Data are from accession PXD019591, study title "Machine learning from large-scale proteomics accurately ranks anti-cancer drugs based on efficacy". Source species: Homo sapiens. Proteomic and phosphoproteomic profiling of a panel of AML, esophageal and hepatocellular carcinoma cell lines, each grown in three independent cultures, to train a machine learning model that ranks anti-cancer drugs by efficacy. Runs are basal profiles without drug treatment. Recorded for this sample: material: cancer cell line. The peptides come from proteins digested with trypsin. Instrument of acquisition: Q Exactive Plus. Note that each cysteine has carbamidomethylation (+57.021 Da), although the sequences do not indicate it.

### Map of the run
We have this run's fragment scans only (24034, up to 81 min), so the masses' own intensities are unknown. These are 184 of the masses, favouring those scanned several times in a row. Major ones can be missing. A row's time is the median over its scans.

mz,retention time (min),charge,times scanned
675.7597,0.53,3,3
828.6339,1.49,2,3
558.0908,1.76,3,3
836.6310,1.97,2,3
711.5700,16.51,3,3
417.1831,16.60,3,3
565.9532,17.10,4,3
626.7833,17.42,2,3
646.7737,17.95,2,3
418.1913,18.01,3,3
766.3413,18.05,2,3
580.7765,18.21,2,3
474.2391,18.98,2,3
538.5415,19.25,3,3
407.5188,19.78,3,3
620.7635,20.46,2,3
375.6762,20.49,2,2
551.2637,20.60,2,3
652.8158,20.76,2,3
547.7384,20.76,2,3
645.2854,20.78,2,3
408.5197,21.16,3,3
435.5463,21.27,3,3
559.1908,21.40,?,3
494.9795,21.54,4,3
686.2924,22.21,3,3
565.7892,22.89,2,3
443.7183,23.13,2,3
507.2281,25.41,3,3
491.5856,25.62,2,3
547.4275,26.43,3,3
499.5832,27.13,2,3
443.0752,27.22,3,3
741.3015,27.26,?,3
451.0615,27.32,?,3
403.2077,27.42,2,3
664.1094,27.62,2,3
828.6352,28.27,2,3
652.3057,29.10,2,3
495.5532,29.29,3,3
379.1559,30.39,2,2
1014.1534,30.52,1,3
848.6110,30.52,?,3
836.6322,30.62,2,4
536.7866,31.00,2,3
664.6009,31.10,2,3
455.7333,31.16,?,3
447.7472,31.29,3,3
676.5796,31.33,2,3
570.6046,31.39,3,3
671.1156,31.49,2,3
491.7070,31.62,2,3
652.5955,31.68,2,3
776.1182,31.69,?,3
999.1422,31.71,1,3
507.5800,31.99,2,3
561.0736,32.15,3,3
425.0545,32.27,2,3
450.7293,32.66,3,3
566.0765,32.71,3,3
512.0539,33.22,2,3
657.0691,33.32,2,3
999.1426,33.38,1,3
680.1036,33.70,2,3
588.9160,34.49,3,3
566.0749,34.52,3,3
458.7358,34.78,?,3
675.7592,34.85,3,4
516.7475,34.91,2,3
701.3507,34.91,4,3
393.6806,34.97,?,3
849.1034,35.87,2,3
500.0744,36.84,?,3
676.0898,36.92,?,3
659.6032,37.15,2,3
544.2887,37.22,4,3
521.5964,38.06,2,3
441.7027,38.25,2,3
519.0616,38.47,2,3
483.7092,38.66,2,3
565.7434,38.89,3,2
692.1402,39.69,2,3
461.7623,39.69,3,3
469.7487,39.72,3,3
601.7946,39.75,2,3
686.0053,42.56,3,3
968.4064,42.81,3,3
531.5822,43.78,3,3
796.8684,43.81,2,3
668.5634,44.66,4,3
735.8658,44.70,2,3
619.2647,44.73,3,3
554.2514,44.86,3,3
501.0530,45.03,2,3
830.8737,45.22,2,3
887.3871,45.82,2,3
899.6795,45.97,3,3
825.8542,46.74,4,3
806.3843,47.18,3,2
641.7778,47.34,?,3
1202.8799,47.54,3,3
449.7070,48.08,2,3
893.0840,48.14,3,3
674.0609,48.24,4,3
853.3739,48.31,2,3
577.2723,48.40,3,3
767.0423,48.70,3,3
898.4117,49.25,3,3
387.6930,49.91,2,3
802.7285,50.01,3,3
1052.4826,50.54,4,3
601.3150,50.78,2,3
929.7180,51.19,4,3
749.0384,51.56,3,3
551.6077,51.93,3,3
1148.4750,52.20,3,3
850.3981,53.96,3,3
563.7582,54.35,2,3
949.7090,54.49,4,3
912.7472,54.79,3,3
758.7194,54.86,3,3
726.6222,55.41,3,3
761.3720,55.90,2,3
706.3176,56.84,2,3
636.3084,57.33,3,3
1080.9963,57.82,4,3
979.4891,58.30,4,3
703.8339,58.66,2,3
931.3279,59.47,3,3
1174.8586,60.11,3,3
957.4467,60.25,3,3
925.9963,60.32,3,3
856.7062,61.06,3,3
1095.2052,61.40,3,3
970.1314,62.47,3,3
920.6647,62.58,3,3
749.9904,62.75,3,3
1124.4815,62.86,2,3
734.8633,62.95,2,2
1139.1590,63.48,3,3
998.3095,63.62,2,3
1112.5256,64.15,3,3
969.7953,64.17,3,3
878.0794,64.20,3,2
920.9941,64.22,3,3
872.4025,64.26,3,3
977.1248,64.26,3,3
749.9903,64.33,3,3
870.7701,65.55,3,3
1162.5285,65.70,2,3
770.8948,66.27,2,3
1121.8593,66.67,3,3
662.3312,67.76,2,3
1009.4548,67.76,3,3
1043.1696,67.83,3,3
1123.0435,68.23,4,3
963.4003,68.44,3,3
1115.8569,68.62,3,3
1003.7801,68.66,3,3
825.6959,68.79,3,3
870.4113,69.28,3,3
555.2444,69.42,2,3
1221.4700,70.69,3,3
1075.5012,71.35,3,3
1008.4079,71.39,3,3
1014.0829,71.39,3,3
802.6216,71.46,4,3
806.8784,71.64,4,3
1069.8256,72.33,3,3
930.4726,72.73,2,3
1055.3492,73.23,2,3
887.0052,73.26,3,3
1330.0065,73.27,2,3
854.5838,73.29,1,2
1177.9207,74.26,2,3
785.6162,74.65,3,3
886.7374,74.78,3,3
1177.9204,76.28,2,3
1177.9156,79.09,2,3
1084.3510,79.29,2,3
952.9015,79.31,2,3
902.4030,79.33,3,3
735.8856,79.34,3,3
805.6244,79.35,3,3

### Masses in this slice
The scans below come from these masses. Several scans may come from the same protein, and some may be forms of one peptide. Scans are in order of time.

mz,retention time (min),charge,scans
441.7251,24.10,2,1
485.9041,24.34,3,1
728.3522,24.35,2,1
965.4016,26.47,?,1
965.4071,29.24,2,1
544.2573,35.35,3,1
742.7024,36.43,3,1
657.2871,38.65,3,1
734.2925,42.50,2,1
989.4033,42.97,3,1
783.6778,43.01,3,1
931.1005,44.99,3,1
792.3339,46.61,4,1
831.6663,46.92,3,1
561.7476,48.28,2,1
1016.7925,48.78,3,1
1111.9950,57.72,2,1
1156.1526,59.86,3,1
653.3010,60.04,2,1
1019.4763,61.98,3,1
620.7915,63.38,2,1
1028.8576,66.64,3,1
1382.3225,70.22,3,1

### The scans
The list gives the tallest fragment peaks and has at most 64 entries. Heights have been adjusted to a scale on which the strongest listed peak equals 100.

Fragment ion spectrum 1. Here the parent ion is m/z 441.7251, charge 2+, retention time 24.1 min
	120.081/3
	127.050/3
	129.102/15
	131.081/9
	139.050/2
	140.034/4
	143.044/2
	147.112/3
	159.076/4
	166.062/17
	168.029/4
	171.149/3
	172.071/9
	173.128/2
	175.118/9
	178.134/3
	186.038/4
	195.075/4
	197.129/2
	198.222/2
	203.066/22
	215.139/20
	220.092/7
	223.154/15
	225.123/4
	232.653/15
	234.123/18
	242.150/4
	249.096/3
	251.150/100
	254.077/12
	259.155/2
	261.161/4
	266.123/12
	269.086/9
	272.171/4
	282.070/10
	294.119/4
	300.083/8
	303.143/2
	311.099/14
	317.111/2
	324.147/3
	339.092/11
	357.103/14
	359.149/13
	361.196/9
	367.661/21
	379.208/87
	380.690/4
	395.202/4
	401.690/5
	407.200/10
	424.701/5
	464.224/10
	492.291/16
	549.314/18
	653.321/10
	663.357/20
Peptide candidates:
- LHQLGNNS	95%
Protein: E3 ubiquitin-protein transferase MAEA (MAEA, Q7L5Y9)
Ion assignments:
b2: 251.150
b3: 379.208
y2-NH3: 203.066
b6: 663.357
b5: 549.314
b4: 492.291
a2: 223.154
int. HQ: 266.123
b3-H2O: 361.196
int. GN: 172.071
y2: 220.092
int. QL: 242.150
b7-NH3²⁺: 380.690
y3-NH3: 317.111

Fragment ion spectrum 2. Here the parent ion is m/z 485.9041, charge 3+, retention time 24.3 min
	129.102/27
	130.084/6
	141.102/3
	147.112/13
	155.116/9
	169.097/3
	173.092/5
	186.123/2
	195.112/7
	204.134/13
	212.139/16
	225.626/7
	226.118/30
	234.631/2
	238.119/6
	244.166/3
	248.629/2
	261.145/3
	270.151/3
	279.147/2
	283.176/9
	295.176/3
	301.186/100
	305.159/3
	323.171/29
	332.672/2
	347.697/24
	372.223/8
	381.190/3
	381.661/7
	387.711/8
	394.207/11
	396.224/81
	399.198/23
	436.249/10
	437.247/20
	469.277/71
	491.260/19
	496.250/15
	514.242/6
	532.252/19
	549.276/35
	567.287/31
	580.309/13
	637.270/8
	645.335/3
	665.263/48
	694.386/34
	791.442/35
Peptide candidates:
- KNSS[Phospho]PAPPQPAPGK	80%
- KNS[Phospho]SPAPPQPAPGK	20%
The fragments leave the site open.
Protein: Cyclin-dependent kinase 12 (CDK12, Q9NYV4)
Ion assignments (top candidate):
y3: 301.186
y8²⁺: 396.224
y5: 469.277
b6: 665.263
y8: 791.442
y7: 694.386
b6-H3PO4: 567.287
b2-NH3: 226.118
int. PPQ: 323.171
y1-H2O: 129.102
y7²⁺: 347.697
b4-H3PO4: 399.198
int. PAPPQ: 491.260
b5-H3PO4: 496.250
y6-NH3: 580.309
y2: 204.134
y1: 147.112
int. APPQ: 394.207
y3-H2O: 283.176
y8-NH3²⁺: 387.711
a6: 637.270
y4: 372.223
int. PP: 195.112
b7²⁺: 381.661
y1-NH3: 130.084
int. PA-CO: 141.102
int. PA: 169.097
y2-H2O: 186.123
b7-H3PO4²⁺: 332.672
b5-H3PO4²⁺: 248.629

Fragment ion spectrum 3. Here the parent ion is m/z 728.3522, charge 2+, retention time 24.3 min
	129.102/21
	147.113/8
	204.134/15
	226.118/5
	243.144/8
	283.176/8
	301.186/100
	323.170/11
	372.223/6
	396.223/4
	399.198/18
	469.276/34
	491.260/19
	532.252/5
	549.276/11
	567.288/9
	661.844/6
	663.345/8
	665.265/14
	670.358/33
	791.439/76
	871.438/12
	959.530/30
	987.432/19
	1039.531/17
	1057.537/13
Peptide candidates:
- KNSS[Phospho]PAPPQPAPGK	85%
- KNS[Phospho]SPAPPQPAPGK	10%
The fragments leave the site open.
Protein: Cyclin-dependent kinase 12 (CDK12, Q9NYV4)
Ion assignments (top candidate):
y3: 301.186
y8: 791.439
y5: 469.276
y10: 959.530
y1-H2O: 129.102
int. PAPPQ: 491.260
b9: 987.432
b4-H3PO4: 399.198
y2: 204.134
b6: 665.265
b11-H3PO4: 1057.537
int. PPQ: 323.170
b6-H3PO4: 567.288
y1: 147.113
y3-H2O: 283.176
b2: 243.144
y4: 372.223
b2-NH3: 226.118
y8²⁺: 396.223

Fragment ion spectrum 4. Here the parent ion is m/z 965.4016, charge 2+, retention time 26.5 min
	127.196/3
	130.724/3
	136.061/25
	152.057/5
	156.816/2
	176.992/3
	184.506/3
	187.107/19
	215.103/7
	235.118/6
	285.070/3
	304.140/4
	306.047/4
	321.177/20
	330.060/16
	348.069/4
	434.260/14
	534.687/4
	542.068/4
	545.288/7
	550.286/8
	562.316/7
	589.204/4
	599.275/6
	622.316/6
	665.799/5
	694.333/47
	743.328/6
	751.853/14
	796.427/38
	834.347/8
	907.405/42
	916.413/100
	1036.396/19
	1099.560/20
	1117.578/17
Peptide candidates:
- DVDDGSGSPHS[Phospho]PHQLSSK	65%
- DVDDGSGS[Phospho]PHSPHQLSSK	35%
The fragments leave the site open.
Protein: Serine/threonine-protein kinase WNK1 (WNK1, Q9H4A3)
Ion assignments (top candidate):
prec-H3PO4²⁺: 916.413
y14-H3PO4²⁺: 694.333
y7: 796.427
y10-H3PO4: 1099.560
y3: 321.177
a2: 187.107
b11-H3PO4: 1036.396
y15-H3PO4²⁺: 751.853
y4: 434.260
y10-H3PO4²⁺: 550.286
y5-NH3: 545.288
b2: 215.103
y5: 562.316
y14²⁺: 743.328
y12-H3PO4²⁺: 622.316
y10²⁺: 599.275
int. PH: 235.118
b6: 589.204

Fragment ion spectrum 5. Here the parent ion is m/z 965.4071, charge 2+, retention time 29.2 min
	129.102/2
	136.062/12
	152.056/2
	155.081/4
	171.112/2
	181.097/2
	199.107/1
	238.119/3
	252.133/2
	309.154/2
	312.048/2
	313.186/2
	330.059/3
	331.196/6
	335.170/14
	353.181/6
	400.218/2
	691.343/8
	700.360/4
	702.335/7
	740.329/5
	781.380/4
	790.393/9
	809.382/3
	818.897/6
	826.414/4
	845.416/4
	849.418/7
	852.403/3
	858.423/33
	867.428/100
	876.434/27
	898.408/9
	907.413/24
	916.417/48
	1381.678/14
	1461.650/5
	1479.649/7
Peptide candidates:
- PGPTPSGTNVGS[Phospho]SGRS[Phospho]PSK	45%
- PGPTPSGTNVGSS[Phospho]GRS[Phospho]PSK	15%
- PGPTPS[Phospho]GTNVGSSGRS[Phospho]PSK	10%
- other	30%
The fragments leave the site open.
Protein: Protein transport protein Sec61 subunit beta (SEC61B, P60468), if the peptide is right
Ion assignments (top candidate):
prec-H3PO4²⁺: 916.417
b4-H2O: 335.170
y15-H3PO4: 1479.649
b4: 353.181
y3: 331.196
y15-H3PO4²⁺: 740.329
b2: 155.081
y7-H3PO4: 700.360
a9: 781.380
b9: 809.382
y3-H2O: 313.186
y4-H3PO4: 400.218
b3: 252.133
y1-H2O: 129.102

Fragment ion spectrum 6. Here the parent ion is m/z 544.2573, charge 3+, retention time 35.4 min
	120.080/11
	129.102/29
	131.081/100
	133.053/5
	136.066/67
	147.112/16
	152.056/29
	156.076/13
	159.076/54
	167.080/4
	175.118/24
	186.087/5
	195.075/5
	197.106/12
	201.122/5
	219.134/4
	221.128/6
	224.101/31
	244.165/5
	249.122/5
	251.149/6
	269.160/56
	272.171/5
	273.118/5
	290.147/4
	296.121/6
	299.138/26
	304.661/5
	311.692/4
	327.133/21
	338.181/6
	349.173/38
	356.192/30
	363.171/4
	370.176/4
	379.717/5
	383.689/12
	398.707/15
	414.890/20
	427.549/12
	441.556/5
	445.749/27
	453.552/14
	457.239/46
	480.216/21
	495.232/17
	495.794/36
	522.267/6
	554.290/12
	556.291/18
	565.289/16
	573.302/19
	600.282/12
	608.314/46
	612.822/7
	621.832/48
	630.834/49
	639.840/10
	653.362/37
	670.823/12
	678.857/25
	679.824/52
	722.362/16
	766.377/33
Peptide candidates:
- SANPTRPSS[Phospho]PVTSHI	75%
- SANPTRPS[Phospho]SPVTSHI	20%
The fragments leave the site open.
Protein: Ubiquitin carboxyl-terminal hydrolase BAP1 (BAP1, Q92560)
Ion assignments (top candidate):
a2: 131.081
y2: 269.160
b2: 159.076
y12²⁺: 679.824
y12-H3PO4²⁺: 630.834
y4: 457.239
y6: 653.362
y3: 356.192
y12³⁺: 453.552
y12-H2O²⁺: 670.823
int. PVTSH: 522.267
y2-H2O: 251.149
y3-H2O: 338.181
b3: 273.118
b4: 370.176

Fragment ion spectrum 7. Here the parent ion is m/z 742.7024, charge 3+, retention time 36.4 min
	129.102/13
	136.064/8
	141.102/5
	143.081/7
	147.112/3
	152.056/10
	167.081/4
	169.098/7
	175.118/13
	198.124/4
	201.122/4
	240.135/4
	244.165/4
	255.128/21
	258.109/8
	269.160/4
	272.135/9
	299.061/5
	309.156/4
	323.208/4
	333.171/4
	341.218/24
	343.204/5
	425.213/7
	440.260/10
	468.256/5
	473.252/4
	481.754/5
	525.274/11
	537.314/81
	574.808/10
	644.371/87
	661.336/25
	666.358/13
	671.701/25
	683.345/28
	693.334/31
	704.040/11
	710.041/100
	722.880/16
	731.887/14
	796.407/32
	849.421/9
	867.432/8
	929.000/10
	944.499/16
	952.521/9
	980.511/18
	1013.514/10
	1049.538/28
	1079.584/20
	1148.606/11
Peptide candidates:
- DRPVSQPSLVGS[Phospho]KEEPPPAR	99%
Protein: Serine/threonine-protein kinase WNK1 (WNK1, Q9H4A3)
Ion assignments:
prec-H3PO4³⁺: 710.041
y5: 537.314
b15-H3PO4²⁺: 796.407
y10-H3PO4: 1049.538
b6: 683.345
b10: 1079.584
b9: 980.511
b14-H3PO4²⁺: 731.887
y6: 666.358
y1: 175.118
y11-H3PO4: 1148.606
y10-H3PO4²⁺: 525.274
y18-H3PO4²⁺: 929.000
y4: 440.260
y11-H3PO4²⁺: 574.808
b2: 272.135
b8-H2O: 849.421
a9: 952.521
b8: 867.432
int. PA: 169.098
b8-H2O²⁺: 425.213
b9-H2O²⁺: 481.754
int. PA-CO: 141.102
b4: 468.256
y3: 343.204
y5²⁺: 269.160
b6-H2O²⁺: 333.171
int. SL: 201.122

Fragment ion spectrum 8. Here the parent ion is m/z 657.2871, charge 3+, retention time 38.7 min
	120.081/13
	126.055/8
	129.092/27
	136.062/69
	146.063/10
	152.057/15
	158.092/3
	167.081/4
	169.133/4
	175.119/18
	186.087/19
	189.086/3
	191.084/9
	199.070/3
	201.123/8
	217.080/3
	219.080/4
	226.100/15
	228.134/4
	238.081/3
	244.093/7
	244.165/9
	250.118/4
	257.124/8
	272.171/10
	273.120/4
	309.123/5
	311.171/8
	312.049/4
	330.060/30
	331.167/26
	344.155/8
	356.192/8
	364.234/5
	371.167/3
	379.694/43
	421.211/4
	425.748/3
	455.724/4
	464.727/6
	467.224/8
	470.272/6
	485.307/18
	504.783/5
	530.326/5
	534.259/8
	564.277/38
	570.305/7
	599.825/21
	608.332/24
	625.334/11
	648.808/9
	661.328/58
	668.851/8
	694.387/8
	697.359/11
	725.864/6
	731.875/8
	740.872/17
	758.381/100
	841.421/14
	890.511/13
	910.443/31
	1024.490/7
Peptide candidates:
- MSQGAVANANST[Phospho]PPPYER	85%
- other	15%
Protein: RNA-binding protein 14 (RBM14, Q96PK6)
Ion assignments:
y6: 758.381
y5: 661.328
y6²⁺: 379.694
y4: 564.277
y5²⁺: 331.167
y1: 175.119
y7-H3PO4: 841.421
a2: 191.084
int. QGAV: 356.192
y3: 467.224
int. QGA: 257.124
int. SQGA: 344.155
y8-H3PO4²⁺: 464.727
b2: 219.080
int. SQG: 273.120
int. GAV: 228.134
y7-H3PO4²⁺: 421.211
y1-NH3: 158.092
int. ANAN: 371.167

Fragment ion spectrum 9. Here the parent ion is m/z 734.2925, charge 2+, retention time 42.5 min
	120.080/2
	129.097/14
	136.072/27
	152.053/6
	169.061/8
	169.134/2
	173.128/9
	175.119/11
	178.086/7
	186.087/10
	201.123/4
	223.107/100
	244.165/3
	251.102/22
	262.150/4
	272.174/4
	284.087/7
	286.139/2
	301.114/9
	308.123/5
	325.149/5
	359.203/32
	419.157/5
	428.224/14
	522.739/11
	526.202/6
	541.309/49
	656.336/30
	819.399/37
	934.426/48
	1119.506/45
Peptide candidates:
- SYGQDYDLS[Phospho]PSR	99%
Protein: Cyclin-dependent kinase 12 (CDK12, Q9NYV4)
Ion assignments:
a2: 223.107
y5-H3PO4: 541.309
y8-H3PO4: 934.426
y10-H3PO4: 1119.506
y7-H3PO4: 819.399
y3: 359.203
y6-H3PO4: 656.336
b2: 251.102
y4-H3PO4: 428.224
y1: 175.119
int. GQ: 186.087
int. GQD: 301.114
y4: 526.202
b3: 308.123
b4-NH3: 419.157
y2: 262.150

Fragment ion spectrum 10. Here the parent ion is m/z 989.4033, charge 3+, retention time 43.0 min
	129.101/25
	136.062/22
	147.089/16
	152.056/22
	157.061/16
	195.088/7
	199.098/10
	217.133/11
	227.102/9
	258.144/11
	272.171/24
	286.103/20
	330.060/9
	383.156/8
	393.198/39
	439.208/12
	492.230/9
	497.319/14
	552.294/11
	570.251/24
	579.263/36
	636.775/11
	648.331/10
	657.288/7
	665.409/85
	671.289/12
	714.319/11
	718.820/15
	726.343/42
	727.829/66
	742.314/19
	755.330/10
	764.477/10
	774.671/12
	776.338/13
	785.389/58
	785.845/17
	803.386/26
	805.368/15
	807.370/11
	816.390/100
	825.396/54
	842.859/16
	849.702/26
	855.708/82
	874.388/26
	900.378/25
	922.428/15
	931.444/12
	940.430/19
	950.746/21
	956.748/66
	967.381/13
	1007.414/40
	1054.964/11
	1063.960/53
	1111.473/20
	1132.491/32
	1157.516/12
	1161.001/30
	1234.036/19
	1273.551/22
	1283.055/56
Peptide candidates:
- SSEPFGHLVDDDDIS[Phospho]DQEDHRSEEK	99%
Protein: EARP and GARP complex-interacting protein 1 (EIPR1, Q53HC9)
Ion assignments:
y12-H3PO4²⁺: 727.829
prec-H3PO4³⁺: 956.748
y6: 785.389
y22-H3PO4²⁺: 1283.055
y18-H3PO4²⁺: 1063.960
y17-H3PO4²⁺: 1007.414
y6²⁺: 393.198
y9²⁺: 579.263
y19-H3PO4²⁺: 1132.491
y20-H3PO4²⁺: 1161.001
y1-H2O: 129.101
b3-H2O: 286.103
b7: 742.314
b2-H2O: 157.061
y14-H3PO4²⁺: 842.859
y9: 1157.516
y11-H3PO4²⁺: 671.289
int. PFGH: 439.208
a7: 714.319
y10²⁺: 636.775
int. PFGHL: 552.294
y2-H2O: 258.144
b14-H2O²⁺: 755.330
y5: 648.331
y4: 492.230
int. EP: 227.102
b4-H2O: 383.156
int. GH: 195.088

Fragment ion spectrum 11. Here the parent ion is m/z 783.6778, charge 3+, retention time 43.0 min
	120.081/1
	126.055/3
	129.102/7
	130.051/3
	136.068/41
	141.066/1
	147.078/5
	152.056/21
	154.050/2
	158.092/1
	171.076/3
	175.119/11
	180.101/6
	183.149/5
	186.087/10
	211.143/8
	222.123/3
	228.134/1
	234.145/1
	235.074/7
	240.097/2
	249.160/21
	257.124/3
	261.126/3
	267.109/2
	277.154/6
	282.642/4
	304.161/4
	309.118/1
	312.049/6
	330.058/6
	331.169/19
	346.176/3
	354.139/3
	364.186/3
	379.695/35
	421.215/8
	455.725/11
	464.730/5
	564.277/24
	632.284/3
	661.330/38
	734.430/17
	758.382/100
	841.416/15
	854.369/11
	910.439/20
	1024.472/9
Relative to scan 8, this peptide measures about 379.17 Da heavier. Shared peaks include that scan's y1, y4, y5, y5²⁺, y6 and y6²⁺.
Peptide candidates:
- YLSM[Oxidation]SQGAVANANST[Phospho]PPPYER	95%
Protein: RNA-binding protein 14 (RBM14, Q96PK6)
Ion assignments:
y6: 758.382
y5: 661.330
y6²⁺: 379.695
y4: 564.277
a2: 249.160
y5²⁺: 331.169
y7-H3PO4: 841.416
y1: 175.119
b8: 854.369
int. QG: 186.087
b10: 1024.472
y7-H3PO4²⁺: 421.215
int. SM[Oxidation]: 235.074
b2: 277.154
y8-H3PO4²⁺: 464.730
y4²⁺: 282.642
y2: 304.161
b3-H2O: 346.176
b3: 364.186
int. QGA: 257.124
y1-NH3: 158.092
int. GAV: 228.134

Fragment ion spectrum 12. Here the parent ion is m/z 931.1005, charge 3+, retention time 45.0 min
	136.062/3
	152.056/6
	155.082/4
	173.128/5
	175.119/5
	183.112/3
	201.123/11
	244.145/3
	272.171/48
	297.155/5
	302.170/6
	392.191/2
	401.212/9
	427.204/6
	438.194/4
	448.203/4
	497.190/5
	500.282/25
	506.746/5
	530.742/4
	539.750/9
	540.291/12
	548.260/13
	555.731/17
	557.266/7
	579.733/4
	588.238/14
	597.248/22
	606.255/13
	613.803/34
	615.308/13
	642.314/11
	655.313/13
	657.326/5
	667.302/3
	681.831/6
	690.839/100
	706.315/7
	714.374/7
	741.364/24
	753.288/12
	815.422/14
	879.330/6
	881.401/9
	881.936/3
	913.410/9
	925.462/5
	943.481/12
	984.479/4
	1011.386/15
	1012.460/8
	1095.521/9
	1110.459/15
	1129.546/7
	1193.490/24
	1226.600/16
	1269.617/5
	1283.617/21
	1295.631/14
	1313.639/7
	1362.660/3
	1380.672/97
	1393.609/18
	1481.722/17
Peptide candidates:
- RSNS[Phospho]IDGSNVTVTPGPGEQTVDVEPR	65%
- RS[Phospho]NSIDGSNVTVTPGPGEQTVDVEPR	35%
The fragments leave the site open.
Protein: Transcriptional-regulating factor 1 (TRERF1, Q96PN7)
Ion assignments (top candidate):
y13²⁺: 690.839
y13: 1380.672
y2: 272.171
y11²⁺: 613.803
y4: 500.282
y14²⁺: 741.364
b11-H2O: 1193.490
b11-H2O²⁺: 597.248
y12: 1283.617
b13-H2O: 1393.609
b10²⁺: 555.731
y14: 1481.722
y11: 1226.600
b10: 1110.459
b9: 1011.386
y7: 815.422
b6-H3PO4: 655.313
y5: 615.308
b11²⁺: 606.255
b5-H3PO4: 540.291
b6: 753.288
y8: 943.481
y12²⁺: 642.314
int. VT: 201.123
y3: 401.212
b9-H3PO4: 913.410
b11-H3PO4²⁺: 557.266
b13-H3PO4: 1313.639
y6: 714.374
y10: 1129.546
b13²⁺: 706.315
b8-H2O: 879.330
b4-H3PO4: 427.204
int. TVT: 302.170
y13-H2O²⁺: 681.831
y1: 175.119
b13-H3PO4²⁺: 657.326
int. VT-CO: 173.128
b9-H2O²⁺: 497.190
b10-H3PO4²⁺: 506.746
int. PG: 155.082
int. PGPGE: 438.194
y13-H2O: 1362.660
int. VT-H2O: 183.112

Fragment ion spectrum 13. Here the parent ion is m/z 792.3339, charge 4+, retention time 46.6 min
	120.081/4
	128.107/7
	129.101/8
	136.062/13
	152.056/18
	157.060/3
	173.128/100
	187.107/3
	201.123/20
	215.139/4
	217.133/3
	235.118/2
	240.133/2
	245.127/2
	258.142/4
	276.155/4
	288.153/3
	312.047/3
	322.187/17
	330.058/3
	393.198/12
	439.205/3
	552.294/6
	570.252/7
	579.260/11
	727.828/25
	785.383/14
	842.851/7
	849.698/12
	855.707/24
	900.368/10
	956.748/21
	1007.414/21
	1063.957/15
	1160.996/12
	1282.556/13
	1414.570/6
Relative to scan 10, the neutral mass is about 200.12 Da heavier. The peaks in common include scan 10's y6, y6²⁺ and y9²⁺.
Peptide candidates:
- SISSEPFGHLVDDDDIS[Phospho]DQEDHRSEEK	90%
Protein: EARP and GARP complex-interacting protein 1 (EIPR1, Q53HC9)
Ion assignments:
a2: 173.128
y12-H3PO4²⁺: 727.828
b26³⁺: 1007.414
b2: 201.123
y18-H3PO4²⁺: 1063.957
y6: 785.383
y20-H3PO4²⁺: 1160.996
y6²⁺: 393.198
y9²⁺: 579.260
y15-H3PO4²⁺: 900.368
y1-H2O: 129.101
y14-H3PO4²⁺: 842.851
y9-H2O²⁺: 570.252
int. PFGHL: 552.294
y2-H2O: 258.142
y2: 276.155
imm. F: 120.081
int. PFGH: 439.205
b3: 288.153
int. PF-CO: 217.133
int. PF: 245.127

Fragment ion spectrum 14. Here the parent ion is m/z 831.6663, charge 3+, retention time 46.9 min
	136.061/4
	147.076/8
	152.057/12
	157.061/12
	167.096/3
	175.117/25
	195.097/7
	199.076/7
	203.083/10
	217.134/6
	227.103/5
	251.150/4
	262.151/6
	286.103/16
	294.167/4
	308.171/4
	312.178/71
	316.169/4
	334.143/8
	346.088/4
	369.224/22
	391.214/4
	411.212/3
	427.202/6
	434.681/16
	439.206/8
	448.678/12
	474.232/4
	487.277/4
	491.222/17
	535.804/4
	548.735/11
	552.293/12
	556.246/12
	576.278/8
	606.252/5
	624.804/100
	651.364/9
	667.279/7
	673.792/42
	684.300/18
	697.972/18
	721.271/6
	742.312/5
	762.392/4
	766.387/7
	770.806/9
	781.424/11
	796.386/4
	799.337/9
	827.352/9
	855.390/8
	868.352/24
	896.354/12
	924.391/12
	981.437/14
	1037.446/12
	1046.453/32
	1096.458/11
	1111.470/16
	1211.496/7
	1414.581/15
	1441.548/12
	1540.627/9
Compared with scan 10, this peptide measures about 473.21 Da lighter. Recurring here: scan 10's b7. Moved by the same mass: that scan's y5 to 175.117 (y1 here), y6 to 312.178 (y2 here), y9 to 684.300 (y5 here).
Peptide candidates:
- SSEPFGHLVDDDDIS[Phospho]DQEDHR	99%
Protein: EARP and GARP complex-interacting protein 1 (EIPR1, Q53HC9)
Ion assignments:
y2: 312.178
y18-H3PO4²⁺: 1046.453
y1: 175.117
y7-H3PO4: 868.352
y5: 684.300
y8-H3PO4²⁺: 491.222
b3-H2O: 286.103
y7-H3PO4²⁺: 434.681
b13: 1414.581
y8-H3PO4: 981.437
y4: 556.246
y12-H3PO4: 1441.548
int. PFGHL: 552.293
b2-H2O: 157.061
y16-H3PO4²⁺: 924.391
b16-H2O²⁺: 896.354
y9-H3PO4: 1096.458
y9-H3PO4²⁺: 548.735
y6: 799.337
y14-H3PO4²⁺: 827.352
y13-H3PO4: 1540.627
y13-H3PO4²⁺: 770.806
b8: 855.390
a2: 147.076
y5-NH3²⁺: 334.143
int. PFGH: 439.206
y10-H3PO4: 1211.496
y5-NH3: 667.279
y12-H3PO4²⁺: 721.271
y3: 427.202
b7: 742.312
y10-H3PO4²⁺: 606.252
int. EP: 227.103
int. GHL: 308.171
int. DDD: 346.088
y2-H2O: 294.167
int. HL: 251.150

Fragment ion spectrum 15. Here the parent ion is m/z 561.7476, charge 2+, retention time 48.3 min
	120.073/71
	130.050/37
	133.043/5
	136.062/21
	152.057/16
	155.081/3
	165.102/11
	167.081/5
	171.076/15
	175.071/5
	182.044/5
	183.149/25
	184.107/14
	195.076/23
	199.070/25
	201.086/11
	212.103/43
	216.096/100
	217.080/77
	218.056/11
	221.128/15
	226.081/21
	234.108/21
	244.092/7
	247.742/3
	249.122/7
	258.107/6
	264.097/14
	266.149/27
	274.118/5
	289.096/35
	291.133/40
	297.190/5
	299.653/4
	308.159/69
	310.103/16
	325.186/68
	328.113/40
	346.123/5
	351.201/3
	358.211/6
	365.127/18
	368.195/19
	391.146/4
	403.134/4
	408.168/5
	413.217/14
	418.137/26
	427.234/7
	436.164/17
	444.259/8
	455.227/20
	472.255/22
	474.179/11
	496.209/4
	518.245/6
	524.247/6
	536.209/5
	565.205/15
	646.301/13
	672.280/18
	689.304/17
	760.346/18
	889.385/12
Peptide candidates:
- NPLFCGAENT	99%
Protein: CCAAT/enhancer-binding protein zeta (CEBPZ, Q03701)
Ion assignments:
y2-H2O: 216.096
y2-NH3: 217.080
b3-NH3: 308.159
b3: 325.186
b2: 212.103
int. CGA: 289.096
int. CGAE: 418.137
b2-NH3: 195.076
b4: 472.255
y2: 234.108
int. EN-H2O: 226.081
b4-NH3: 455.227
b6-NH3: 672.280
int. FCG: 365.127
b7: 760.346
int. FCGA: 436.164
b6: 689.304
a2: 184.107
int. PLFCGA: 646.301
b8: 889.385
y5-NH3: 474.179
int. AE: 201.086
a4: 444.259
int. EN: 244.092
int. PLF: 358.211
int. PLFC: 518.245
int. GAE: 258.107
y3-NH3: 346.123
imm. C(cam): 133.043
a3: 297.190

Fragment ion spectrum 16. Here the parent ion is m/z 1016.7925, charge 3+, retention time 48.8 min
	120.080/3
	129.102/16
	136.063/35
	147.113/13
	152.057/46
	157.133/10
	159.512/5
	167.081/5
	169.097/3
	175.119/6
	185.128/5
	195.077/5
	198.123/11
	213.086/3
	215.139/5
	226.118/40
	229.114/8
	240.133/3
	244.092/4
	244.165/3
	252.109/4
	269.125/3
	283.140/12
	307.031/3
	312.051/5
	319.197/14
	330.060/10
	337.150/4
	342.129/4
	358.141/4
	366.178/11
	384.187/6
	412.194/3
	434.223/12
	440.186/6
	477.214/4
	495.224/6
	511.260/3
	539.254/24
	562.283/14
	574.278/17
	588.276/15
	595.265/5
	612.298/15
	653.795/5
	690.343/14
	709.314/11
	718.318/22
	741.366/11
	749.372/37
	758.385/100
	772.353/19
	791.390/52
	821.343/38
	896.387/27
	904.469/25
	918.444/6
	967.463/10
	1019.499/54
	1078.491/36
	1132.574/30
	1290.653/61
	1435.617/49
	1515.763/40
Peptide candidates:
- TSNHVGNGEIS[Phospho]PMEPQGTLDITQQDTAK	99%
Protein: AT-rich interactive domain-containing protein 2 (ARID2, Q68CP9)
Ion assignments:
y14²⁺: 758.385
y12: 1290.653
y9: 1019.499
y7: 791.390
b14-H3PO4: 1435.617
y14: 1515.763
int. PQ: 226.118
y14-H2O²⁺: 749.372
b11-H3PO4: 1078.491
y10: 1132.574
b9: 896.387
y8: 904.469
b5: 539.254
b14-H3PO4²⁺: 718.318
y1-H2O: 129.102
int. PQGTLD: 612.298
b12-H3PO4²⁺: 588.276
y5: 562.283
y6: 690.343
y3: 319.197
y1: 147.113
int. PQG: 283.140
y4: 434.223
int. PQ-CO: 198.123
b4: 440.186
int. PQGT: 384.187
int. TL: 215.139
b13-H3PO4²⁺: 653.795
int. PME: 358.141
int. QD: 244.092
int. NH: 252.109
a4: 412.194
a5: 511.260

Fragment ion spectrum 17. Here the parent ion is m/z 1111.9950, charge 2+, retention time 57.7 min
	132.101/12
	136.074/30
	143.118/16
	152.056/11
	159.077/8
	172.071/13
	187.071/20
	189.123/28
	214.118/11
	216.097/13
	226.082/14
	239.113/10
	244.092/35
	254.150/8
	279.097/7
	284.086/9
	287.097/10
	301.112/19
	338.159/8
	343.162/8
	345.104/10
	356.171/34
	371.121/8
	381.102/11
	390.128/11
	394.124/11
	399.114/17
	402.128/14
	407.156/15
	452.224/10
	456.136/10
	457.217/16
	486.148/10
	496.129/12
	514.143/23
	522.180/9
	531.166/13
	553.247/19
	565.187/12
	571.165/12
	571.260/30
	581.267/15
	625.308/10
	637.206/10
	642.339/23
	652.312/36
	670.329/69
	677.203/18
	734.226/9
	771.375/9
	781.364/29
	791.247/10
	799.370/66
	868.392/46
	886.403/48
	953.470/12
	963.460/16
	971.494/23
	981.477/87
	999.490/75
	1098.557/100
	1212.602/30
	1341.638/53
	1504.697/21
Peptide candidates:
- FAHTNVESLVNEYDDNGEGI	99%
Protein: Protein disulfide-isomerase A3 (PDIA3, P30101)
Ion assignments:
b10: 1098.557
b9-H2O: 981.477
b9: 999.490
b6: 670.329
b7: 799.370
b12: 1341.638
b8: 886.403
b8-H2O: 868.392
b6-H2O: 652.312
int. NE: 244.092
b3: 356.171
imm. Y: 136.074
b11: 1212.602
b5: 571.260
b7-H2O: 781.364
y2: 189.123
a9: 971.494
b13: 1504.697
int. GE: 187.071
b5-H2O: 553.247
int. NGE: 301.112
b4: 457.217
int. NEY: 407.156
int. DDNG: 402.128
int. NE-H2O: 226.082
int. NG: 172.071
int. TN: 216.097
y1: 132.101
int. NV: 214.118
int. YDD: 394.124
int. HTNV: 452.224
int. DNG: 287.097
int. HT: 239.113
int. DDN: 345.104
int. NEYD: 522.180
a7: 771.375
b3-H2O: 338.159
int. GE-CO: 159.077
int. NVE: 343.162
int. YD: 279.097

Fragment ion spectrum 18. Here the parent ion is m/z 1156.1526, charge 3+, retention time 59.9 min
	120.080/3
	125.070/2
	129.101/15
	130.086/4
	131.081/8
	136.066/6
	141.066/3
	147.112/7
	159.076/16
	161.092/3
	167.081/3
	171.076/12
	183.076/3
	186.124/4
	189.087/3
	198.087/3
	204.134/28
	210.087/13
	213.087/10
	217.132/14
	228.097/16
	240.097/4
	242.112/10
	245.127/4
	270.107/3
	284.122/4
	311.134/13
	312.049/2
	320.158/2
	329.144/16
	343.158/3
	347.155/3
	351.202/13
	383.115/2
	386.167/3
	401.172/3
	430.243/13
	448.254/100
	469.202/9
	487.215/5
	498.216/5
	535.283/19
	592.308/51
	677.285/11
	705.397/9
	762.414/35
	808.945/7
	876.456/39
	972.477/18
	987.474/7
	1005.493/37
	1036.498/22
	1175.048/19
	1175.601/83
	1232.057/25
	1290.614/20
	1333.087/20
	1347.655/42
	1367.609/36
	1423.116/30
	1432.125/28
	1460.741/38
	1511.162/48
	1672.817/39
Peptide candidates:
- ASSTGTES[Phospho]SDDFEERDPDLGDGLENGLGSPFGK	45%
- ASSTGTESS[Phospho]DDFEERDPDLGDGLENGLGSPFGK	40%
- ASSTGT[Phospho]ESSDDFEERDPDLGDGLENGLGSPFGK	10%
The fragments leave the site open.
Protein: GEM-interacting protein (GMIP, Q9P107)
Ion assignments (top candidate):
y4: 448.254
y12: 1175.601
y6: 592.308
y14: 1347.655
y17: 1672.817
y9: 876.456
y15: 1460.741
y10: 1005.493
y8: 762.414
y2: 204.134
y22²⁺: 1175.048
y5: 535.283
y19²⁺: 972.477
b2: 159.076
b4-H2O: 329.144
b3-H2O: 228.097
y1-H2O: 129.101
int. PF-CO: 217.132
y4-H2O: 430.243
y3: 351.202
int. ST-H2O: 171.076
int. DP: 213.087
int. GSP: 242.112
y7: 705.397
a2: 131.081
y1: 147.112
b6-H2O: 487.215
int. PDLGD: 498.216
y1-NH3: 130.086
y2-H2O: 186.124
int. PF: 245.127
imm. F: 120.080
b2-H2O: 141.066
int. ST-CO: 161.092
int. ST: 189.087
b5-H2O: 386.167
int. LGDG: 343.158
b4: 347.155

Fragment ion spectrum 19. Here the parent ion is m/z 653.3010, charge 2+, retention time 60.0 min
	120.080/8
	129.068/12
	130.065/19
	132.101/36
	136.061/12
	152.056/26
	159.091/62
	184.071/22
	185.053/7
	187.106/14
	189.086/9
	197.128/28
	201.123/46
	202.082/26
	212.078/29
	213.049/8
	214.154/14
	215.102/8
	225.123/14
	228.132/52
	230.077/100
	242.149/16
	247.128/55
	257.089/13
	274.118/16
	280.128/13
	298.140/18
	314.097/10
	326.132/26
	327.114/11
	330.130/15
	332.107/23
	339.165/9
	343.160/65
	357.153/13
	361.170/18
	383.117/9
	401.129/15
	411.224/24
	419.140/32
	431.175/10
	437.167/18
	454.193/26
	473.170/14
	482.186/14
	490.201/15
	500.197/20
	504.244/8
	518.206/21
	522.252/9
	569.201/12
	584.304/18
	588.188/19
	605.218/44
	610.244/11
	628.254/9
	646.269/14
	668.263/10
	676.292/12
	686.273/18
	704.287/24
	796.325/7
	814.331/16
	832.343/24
Peptide candidates:
- WSTDDVQINDI	99%
Protein: Small ribosomal subunit protein uS7 (RPS5, P46782)
Ion assignments:
y3-H2O: 343.160
imm. W: 159.091
y2: 247.128
b5: 605.218
y1: 132.101
int. STDD: 419.140
b6: 704.287
b7: 832.343
int. TDD: 332.107
y3: 361.170
b6-H2O: 686.273
y5-H2O: 584.304
b7-H2O: 814.331
b2: 274.118
int. DDV: 330.130
b3-H2O: 357.153
a6: 676.292
int. TDD-H2O: 314.097
int. TDDV: 431.175

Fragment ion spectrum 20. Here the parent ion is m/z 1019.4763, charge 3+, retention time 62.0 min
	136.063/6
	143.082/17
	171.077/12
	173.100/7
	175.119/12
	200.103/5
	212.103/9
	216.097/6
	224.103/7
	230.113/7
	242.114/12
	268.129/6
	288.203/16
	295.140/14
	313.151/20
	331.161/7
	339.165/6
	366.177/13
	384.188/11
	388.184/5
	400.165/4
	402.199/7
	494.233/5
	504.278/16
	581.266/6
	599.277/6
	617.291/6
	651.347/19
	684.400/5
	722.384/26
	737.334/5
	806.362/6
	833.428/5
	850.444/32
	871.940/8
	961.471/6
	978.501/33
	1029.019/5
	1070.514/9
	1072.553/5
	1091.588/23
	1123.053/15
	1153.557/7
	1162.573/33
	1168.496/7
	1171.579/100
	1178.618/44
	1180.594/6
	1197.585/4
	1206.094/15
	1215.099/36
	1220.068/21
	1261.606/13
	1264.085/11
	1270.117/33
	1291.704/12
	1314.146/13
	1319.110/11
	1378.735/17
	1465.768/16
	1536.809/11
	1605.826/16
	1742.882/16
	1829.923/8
Peptide candidates:
- AASTAQSPGMNLSHS[Phospho]ASSLSLQQAFSELR	95%
Protein: Serine/threonine-protein kinase WNK1 (WNK1, Q9H4A3)
Ion assignments:
y22-H3PO4²⁺: 1171.579
y10: 1178.618
y23-H3PO4²⁺: 1215.099
y8: 978.501
y7: 850.444
y6: 722.384
y9: 1091.588
b4-H2O: 313.151
y5: 651.347
b2: 143.082
y12: 1378.735
y2: 288.203
y16-H3PO4: 1742.882
y15-H3PO4: 1605.826
y4: 504.278
y13: 1465.768
y21-H3PO4²⁺: 1123.053
int. SPG: 242.114
y1: 175.119
y11: 1291.704
b5-H2O: 384.188
y14: 1536.809
y23²⁺: 1264.085
y24-H2O²⁺: 1319.110
b3-H2O: 212.103
y16-H3PO4²⁺: 871.940
y17-H3PO4: 1829.923
int. SPG-H2O: 224.103
b5: 402.199
b4: 331.161
b3: 230.113
y8-NH3: 961.471
b7: 617.291
b7-H2O: 599.277
int. QS: 216.097
int. AQ: 200.103
y19-H3PO4²⁺: 1029.019
int. STAQ: 388.184
int. PGMN: 400.165

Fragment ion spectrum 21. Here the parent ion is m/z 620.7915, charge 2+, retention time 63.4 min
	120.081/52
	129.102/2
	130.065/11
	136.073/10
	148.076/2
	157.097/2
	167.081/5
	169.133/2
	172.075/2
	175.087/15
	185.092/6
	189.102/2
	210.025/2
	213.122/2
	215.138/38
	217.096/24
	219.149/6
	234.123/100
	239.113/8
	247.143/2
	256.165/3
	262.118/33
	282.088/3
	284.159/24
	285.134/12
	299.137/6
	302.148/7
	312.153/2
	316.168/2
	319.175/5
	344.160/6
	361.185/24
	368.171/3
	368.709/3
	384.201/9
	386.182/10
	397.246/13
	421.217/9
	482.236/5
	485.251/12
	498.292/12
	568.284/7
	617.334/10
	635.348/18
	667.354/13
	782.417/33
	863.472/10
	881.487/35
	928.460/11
Peptide candidates:
- NFVFHTLS[Phospho]PV	98%
Protein: Claspin (CLSPN, Q9HAW4)
Ion assignments:
a2: 234.123
imm. F: 120.081
y2: 215.138
y8-H3PO4: 881.487
b2: 262.118
y7-H3PO4: 782.417
y3-H3PO4: 284.159
b3: 361.185
y6-H3PO4: 635.348
y4-H3PO4: 397.246
y5-H3PO4: 498.292
int. FH: 285.134
int. VFHT: 485.251
b8-H3PO4: 928.460
int. FHT: 386.182
b7-H2O²⁺: 421.217
int. VFH: 384.201
int. HT: 239.113
int. FV-CO: 219.149
b3-NH3: 344.160
int. FHT-H2O: 368.171
int. FV: 247.143

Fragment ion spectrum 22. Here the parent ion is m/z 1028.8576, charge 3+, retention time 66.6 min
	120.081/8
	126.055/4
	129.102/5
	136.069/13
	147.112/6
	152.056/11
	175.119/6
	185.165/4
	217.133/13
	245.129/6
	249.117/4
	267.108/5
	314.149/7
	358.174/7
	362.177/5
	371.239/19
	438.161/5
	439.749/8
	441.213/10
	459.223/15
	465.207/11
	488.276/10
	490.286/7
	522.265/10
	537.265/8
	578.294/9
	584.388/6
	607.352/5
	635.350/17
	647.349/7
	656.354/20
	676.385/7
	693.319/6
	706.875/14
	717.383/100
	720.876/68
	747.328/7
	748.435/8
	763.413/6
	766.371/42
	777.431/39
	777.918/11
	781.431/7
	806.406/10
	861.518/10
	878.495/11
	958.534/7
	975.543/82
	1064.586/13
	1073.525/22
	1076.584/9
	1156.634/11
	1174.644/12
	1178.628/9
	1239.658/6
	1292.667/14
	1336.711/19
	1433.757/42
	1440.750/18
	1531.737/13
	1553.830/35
Peptide candidates:
- VLGDHLLLDPTHELPPYTPPPMLS[Phospho]PVR	99%
Protein: Transcriptional-regulating factor 1 (TRERF1, Q96PN7)
Ion assignments:
y13-H3PO4²⁺: 717.383
y9-H3PO4: 975.543
b13²⁺: 720.876
y13²⁺: 766.371
y13-H3PO4: 1433.757
b14: 1553.830
y9: 1073.525
b12²⁺: 656.354
y3: 371.239
y12-H3PO4: 1336.711
b13: 1440.750
b6: 635.350
int. PPYT: 459.223
y13: 1531.737
b11: 1174.644
y8-H3PO4: 878.495
int. PTHE: 465.207
b11-H2O: 1156.634
b5: 522.265
b8: 861.518
y9-H3PO4²⁺: 488.276
y10-H3PO4: 1076.584
int. PTHEL: 578.294
b7: 748.435
y9²⁺: 537.265
y8-H3PO4²⁺: 439.749
b9-H2O: 958.534
int. PPY: 358.174
y7-H3PO4: 781.431
b12-H2O²⁺: 647.349
y11-H3PO4: 1239.658
y1: 175.119
a6: 607.352
int. HE: 267.108
a2: 185.165

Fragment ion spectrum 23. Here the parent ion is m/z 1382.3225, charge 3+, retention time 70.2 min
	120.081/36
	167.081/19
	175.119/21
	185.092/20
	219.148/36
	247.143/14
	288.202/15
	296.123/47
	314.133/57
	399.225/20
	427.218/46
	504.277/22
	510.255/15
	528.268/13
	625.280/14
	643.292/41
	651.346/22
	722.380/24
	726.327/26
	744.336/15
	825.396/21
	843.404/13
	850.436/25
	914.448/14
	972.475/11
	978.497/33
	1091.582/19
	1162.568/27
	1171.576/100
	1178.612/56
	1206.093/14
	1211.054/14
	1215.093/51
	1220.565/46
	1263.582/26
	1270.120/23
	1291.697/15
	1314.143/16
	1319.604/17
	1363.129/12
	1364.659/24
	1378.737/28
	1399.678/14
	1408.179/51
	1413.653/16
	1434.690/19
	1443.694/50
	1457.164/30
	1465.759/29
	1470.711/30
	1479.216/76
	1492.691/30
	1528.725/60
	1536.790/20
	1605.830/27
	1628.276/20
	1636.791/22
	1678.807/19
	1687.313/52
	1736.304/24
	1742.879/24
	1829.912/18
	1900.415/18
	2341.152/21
Against scan 20, this peptide measures about 1088.54 Da heavier. The peaks in common include scan 20's y7, y8, y9, y10, y11, y12, y13 and y14.
Peptide candidates:
- VFPSEITDTVAASTAQSPGMNLSHS[Phospho]ASSLSLQQAFSELR	95%
- VFPSEITDTVAASTAQSPGMNLS[Phospho]HSASSLSLQQAFSELR	5%
The fragments leave the site open.
Protein: Serine/threonine-protein kinase WNK1 (WNK1, Q9H4A3)
Ion assignments (top candidate):
y22-H3PO4²⁺: 1171.576
int. PSE: 314.133
y10: 1178.612
y23-H3PO4²⁺: 1215.093
int. PSE-H2O: 296.123
int. PSEI: 427.218
y22²⁺: 1220.565
int. PSEITD: 643.292
a2: 219.148
imm. F: 120.081
y8: 978.497
y13: 1465.759
y12: 1378.737
y15-H3PO4: 1605.830
y7: 850.436
y6: 722.380
y16-H3PO4: 1742.879
y4: 504.277
y5: 651.346
y1: 175.119
y14: 1536.790
int. PS: 185.092
y9: 1091.582
int. PS-H2O: 167.081
y17-H3PO4: 1829.912
y24-NH3²⁺: 1319.604
y2: 288.202
y11: 1291.697
b2: 247.143
int. PSEIT: 528.268
y15-H2O²⁺: 843.404

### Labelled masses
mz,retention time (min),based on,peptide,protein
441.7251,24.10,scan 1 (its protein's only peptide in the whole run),LHQLGNNS,MAEA (rests on one peptide)
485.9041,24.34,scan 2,KNSS[Phospho]PAPPQPAPGK (site uncertain),CDK12
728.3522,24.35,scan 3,KNSS[Phospho]PAPPQPAPGK (site uncertain),CDK12
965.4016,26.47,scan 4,DVDDGSGSPHS[Phospho]PHQLSSK (site uncertain),WNK1
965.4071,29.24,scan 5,PGPTPSGTNVGS[Phospho]SGRS[Phospho]PSK (only a guess),"SEC61B, if the peptide is right"
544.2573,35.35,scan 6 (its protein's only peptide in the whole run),SANPTRPSS[Phospho]PVTSHI (site uncertain),BAP1 (rests on one peptide)
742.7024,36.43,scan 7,DRPVSQPSLVGS[Phospho]KEEPPPAR,WNK1
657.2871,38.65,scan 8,MSQGAVANANST[Phospho]PPPYER,RBM14
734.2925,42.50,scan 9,SYGQDYDLS[Phospho]PSR,CDK12
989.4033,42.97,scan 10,SSEPFGHLVDDDDIS[Phospho]DQEDHRSEEK,EIPR1
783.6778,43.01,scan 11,YLSM[Oxidation]SQGAVANANST[Phospho]PPPYER,RBM14
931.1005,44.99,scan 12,RSNS[Phospho]IDGSNVTVTPGPGEQTVDVEPR (site uncertain),TRERF1
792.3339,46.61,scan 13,SISSEPFGHLVDDDDIS[Phospho]DQEDHRSEEK,EIPR1
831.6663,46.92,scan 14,SSEPFGHLVDDDDIS[Phospho]DQEDHR,EIPR1
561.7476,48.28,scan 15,NPLFCGAENT,CEBPZ
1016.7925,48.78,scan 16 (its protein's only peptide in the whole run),TSNHVGNGEIS[Phospho]PMEPQGTLDITQQDTAK,ARID2 (rests on one peptide)
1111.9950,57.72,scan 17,FAHTNVESLVNEYDDNGEGI,PDIA3
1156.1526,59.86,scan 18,ASSTGTES[Phospho]SDDFEERDPDLGDGLENGLGSPFGK (site uncertain),GMIP
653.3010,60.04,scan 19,WSTDDVQINDI,RPS5
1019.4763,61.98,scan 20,AASTAQSPGMNLSHS[Phospho]ASSLSLQQAFSELR,WNK1
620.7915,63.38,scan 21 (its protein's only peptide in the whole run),NFVFHTLS[Phospho]PV,CLSPN (rests on one peptide)
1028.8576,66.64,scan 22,VLGDHLLLDPTHELPPYTPPPMLS[Phospho]PVR,TRERF1
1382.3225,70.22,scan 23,VFPSEITDTVAASTAQSPGMNLSHS[Phospho]ASSLSLQQAFSELR (site uncertain),WNK1

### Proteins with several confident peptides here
- Scans 2, 3 and 9: 2 peptides of Cyclin-dependent kinase 12 (CDK12, Q9NYV4). These scans cover residues 241-252 and 1080-1093 of its 1490 residues.
- Scans 4, 7, 20 and 23: 4 peptides of Serine/threonine-protein kinase WNK1 (WNK1, Q9H4A3). These scans cover residues 163-182, 1273-1311 and 2022-2039 of its 2382 residues.
- Scans 8 and 11: 2 peptides of RNA-binding protein 14 (RBM14, Q96PK6). These scans cover residues 558-578 of its 669 residues.
- Scans 10, 13 and 14: 3 peptides of EARP and GARP complex-interacting protein 1 (EIPR1, Q53HC9). These scans cover residues 304-330 of its 387 residues.
- Scans 12 and 22: 2 peptides of Transcriptional-regulating factor 1 (TRERF1, Q96PN7). These scans cover residues 692-718 and 755-780 of its 1200 residues.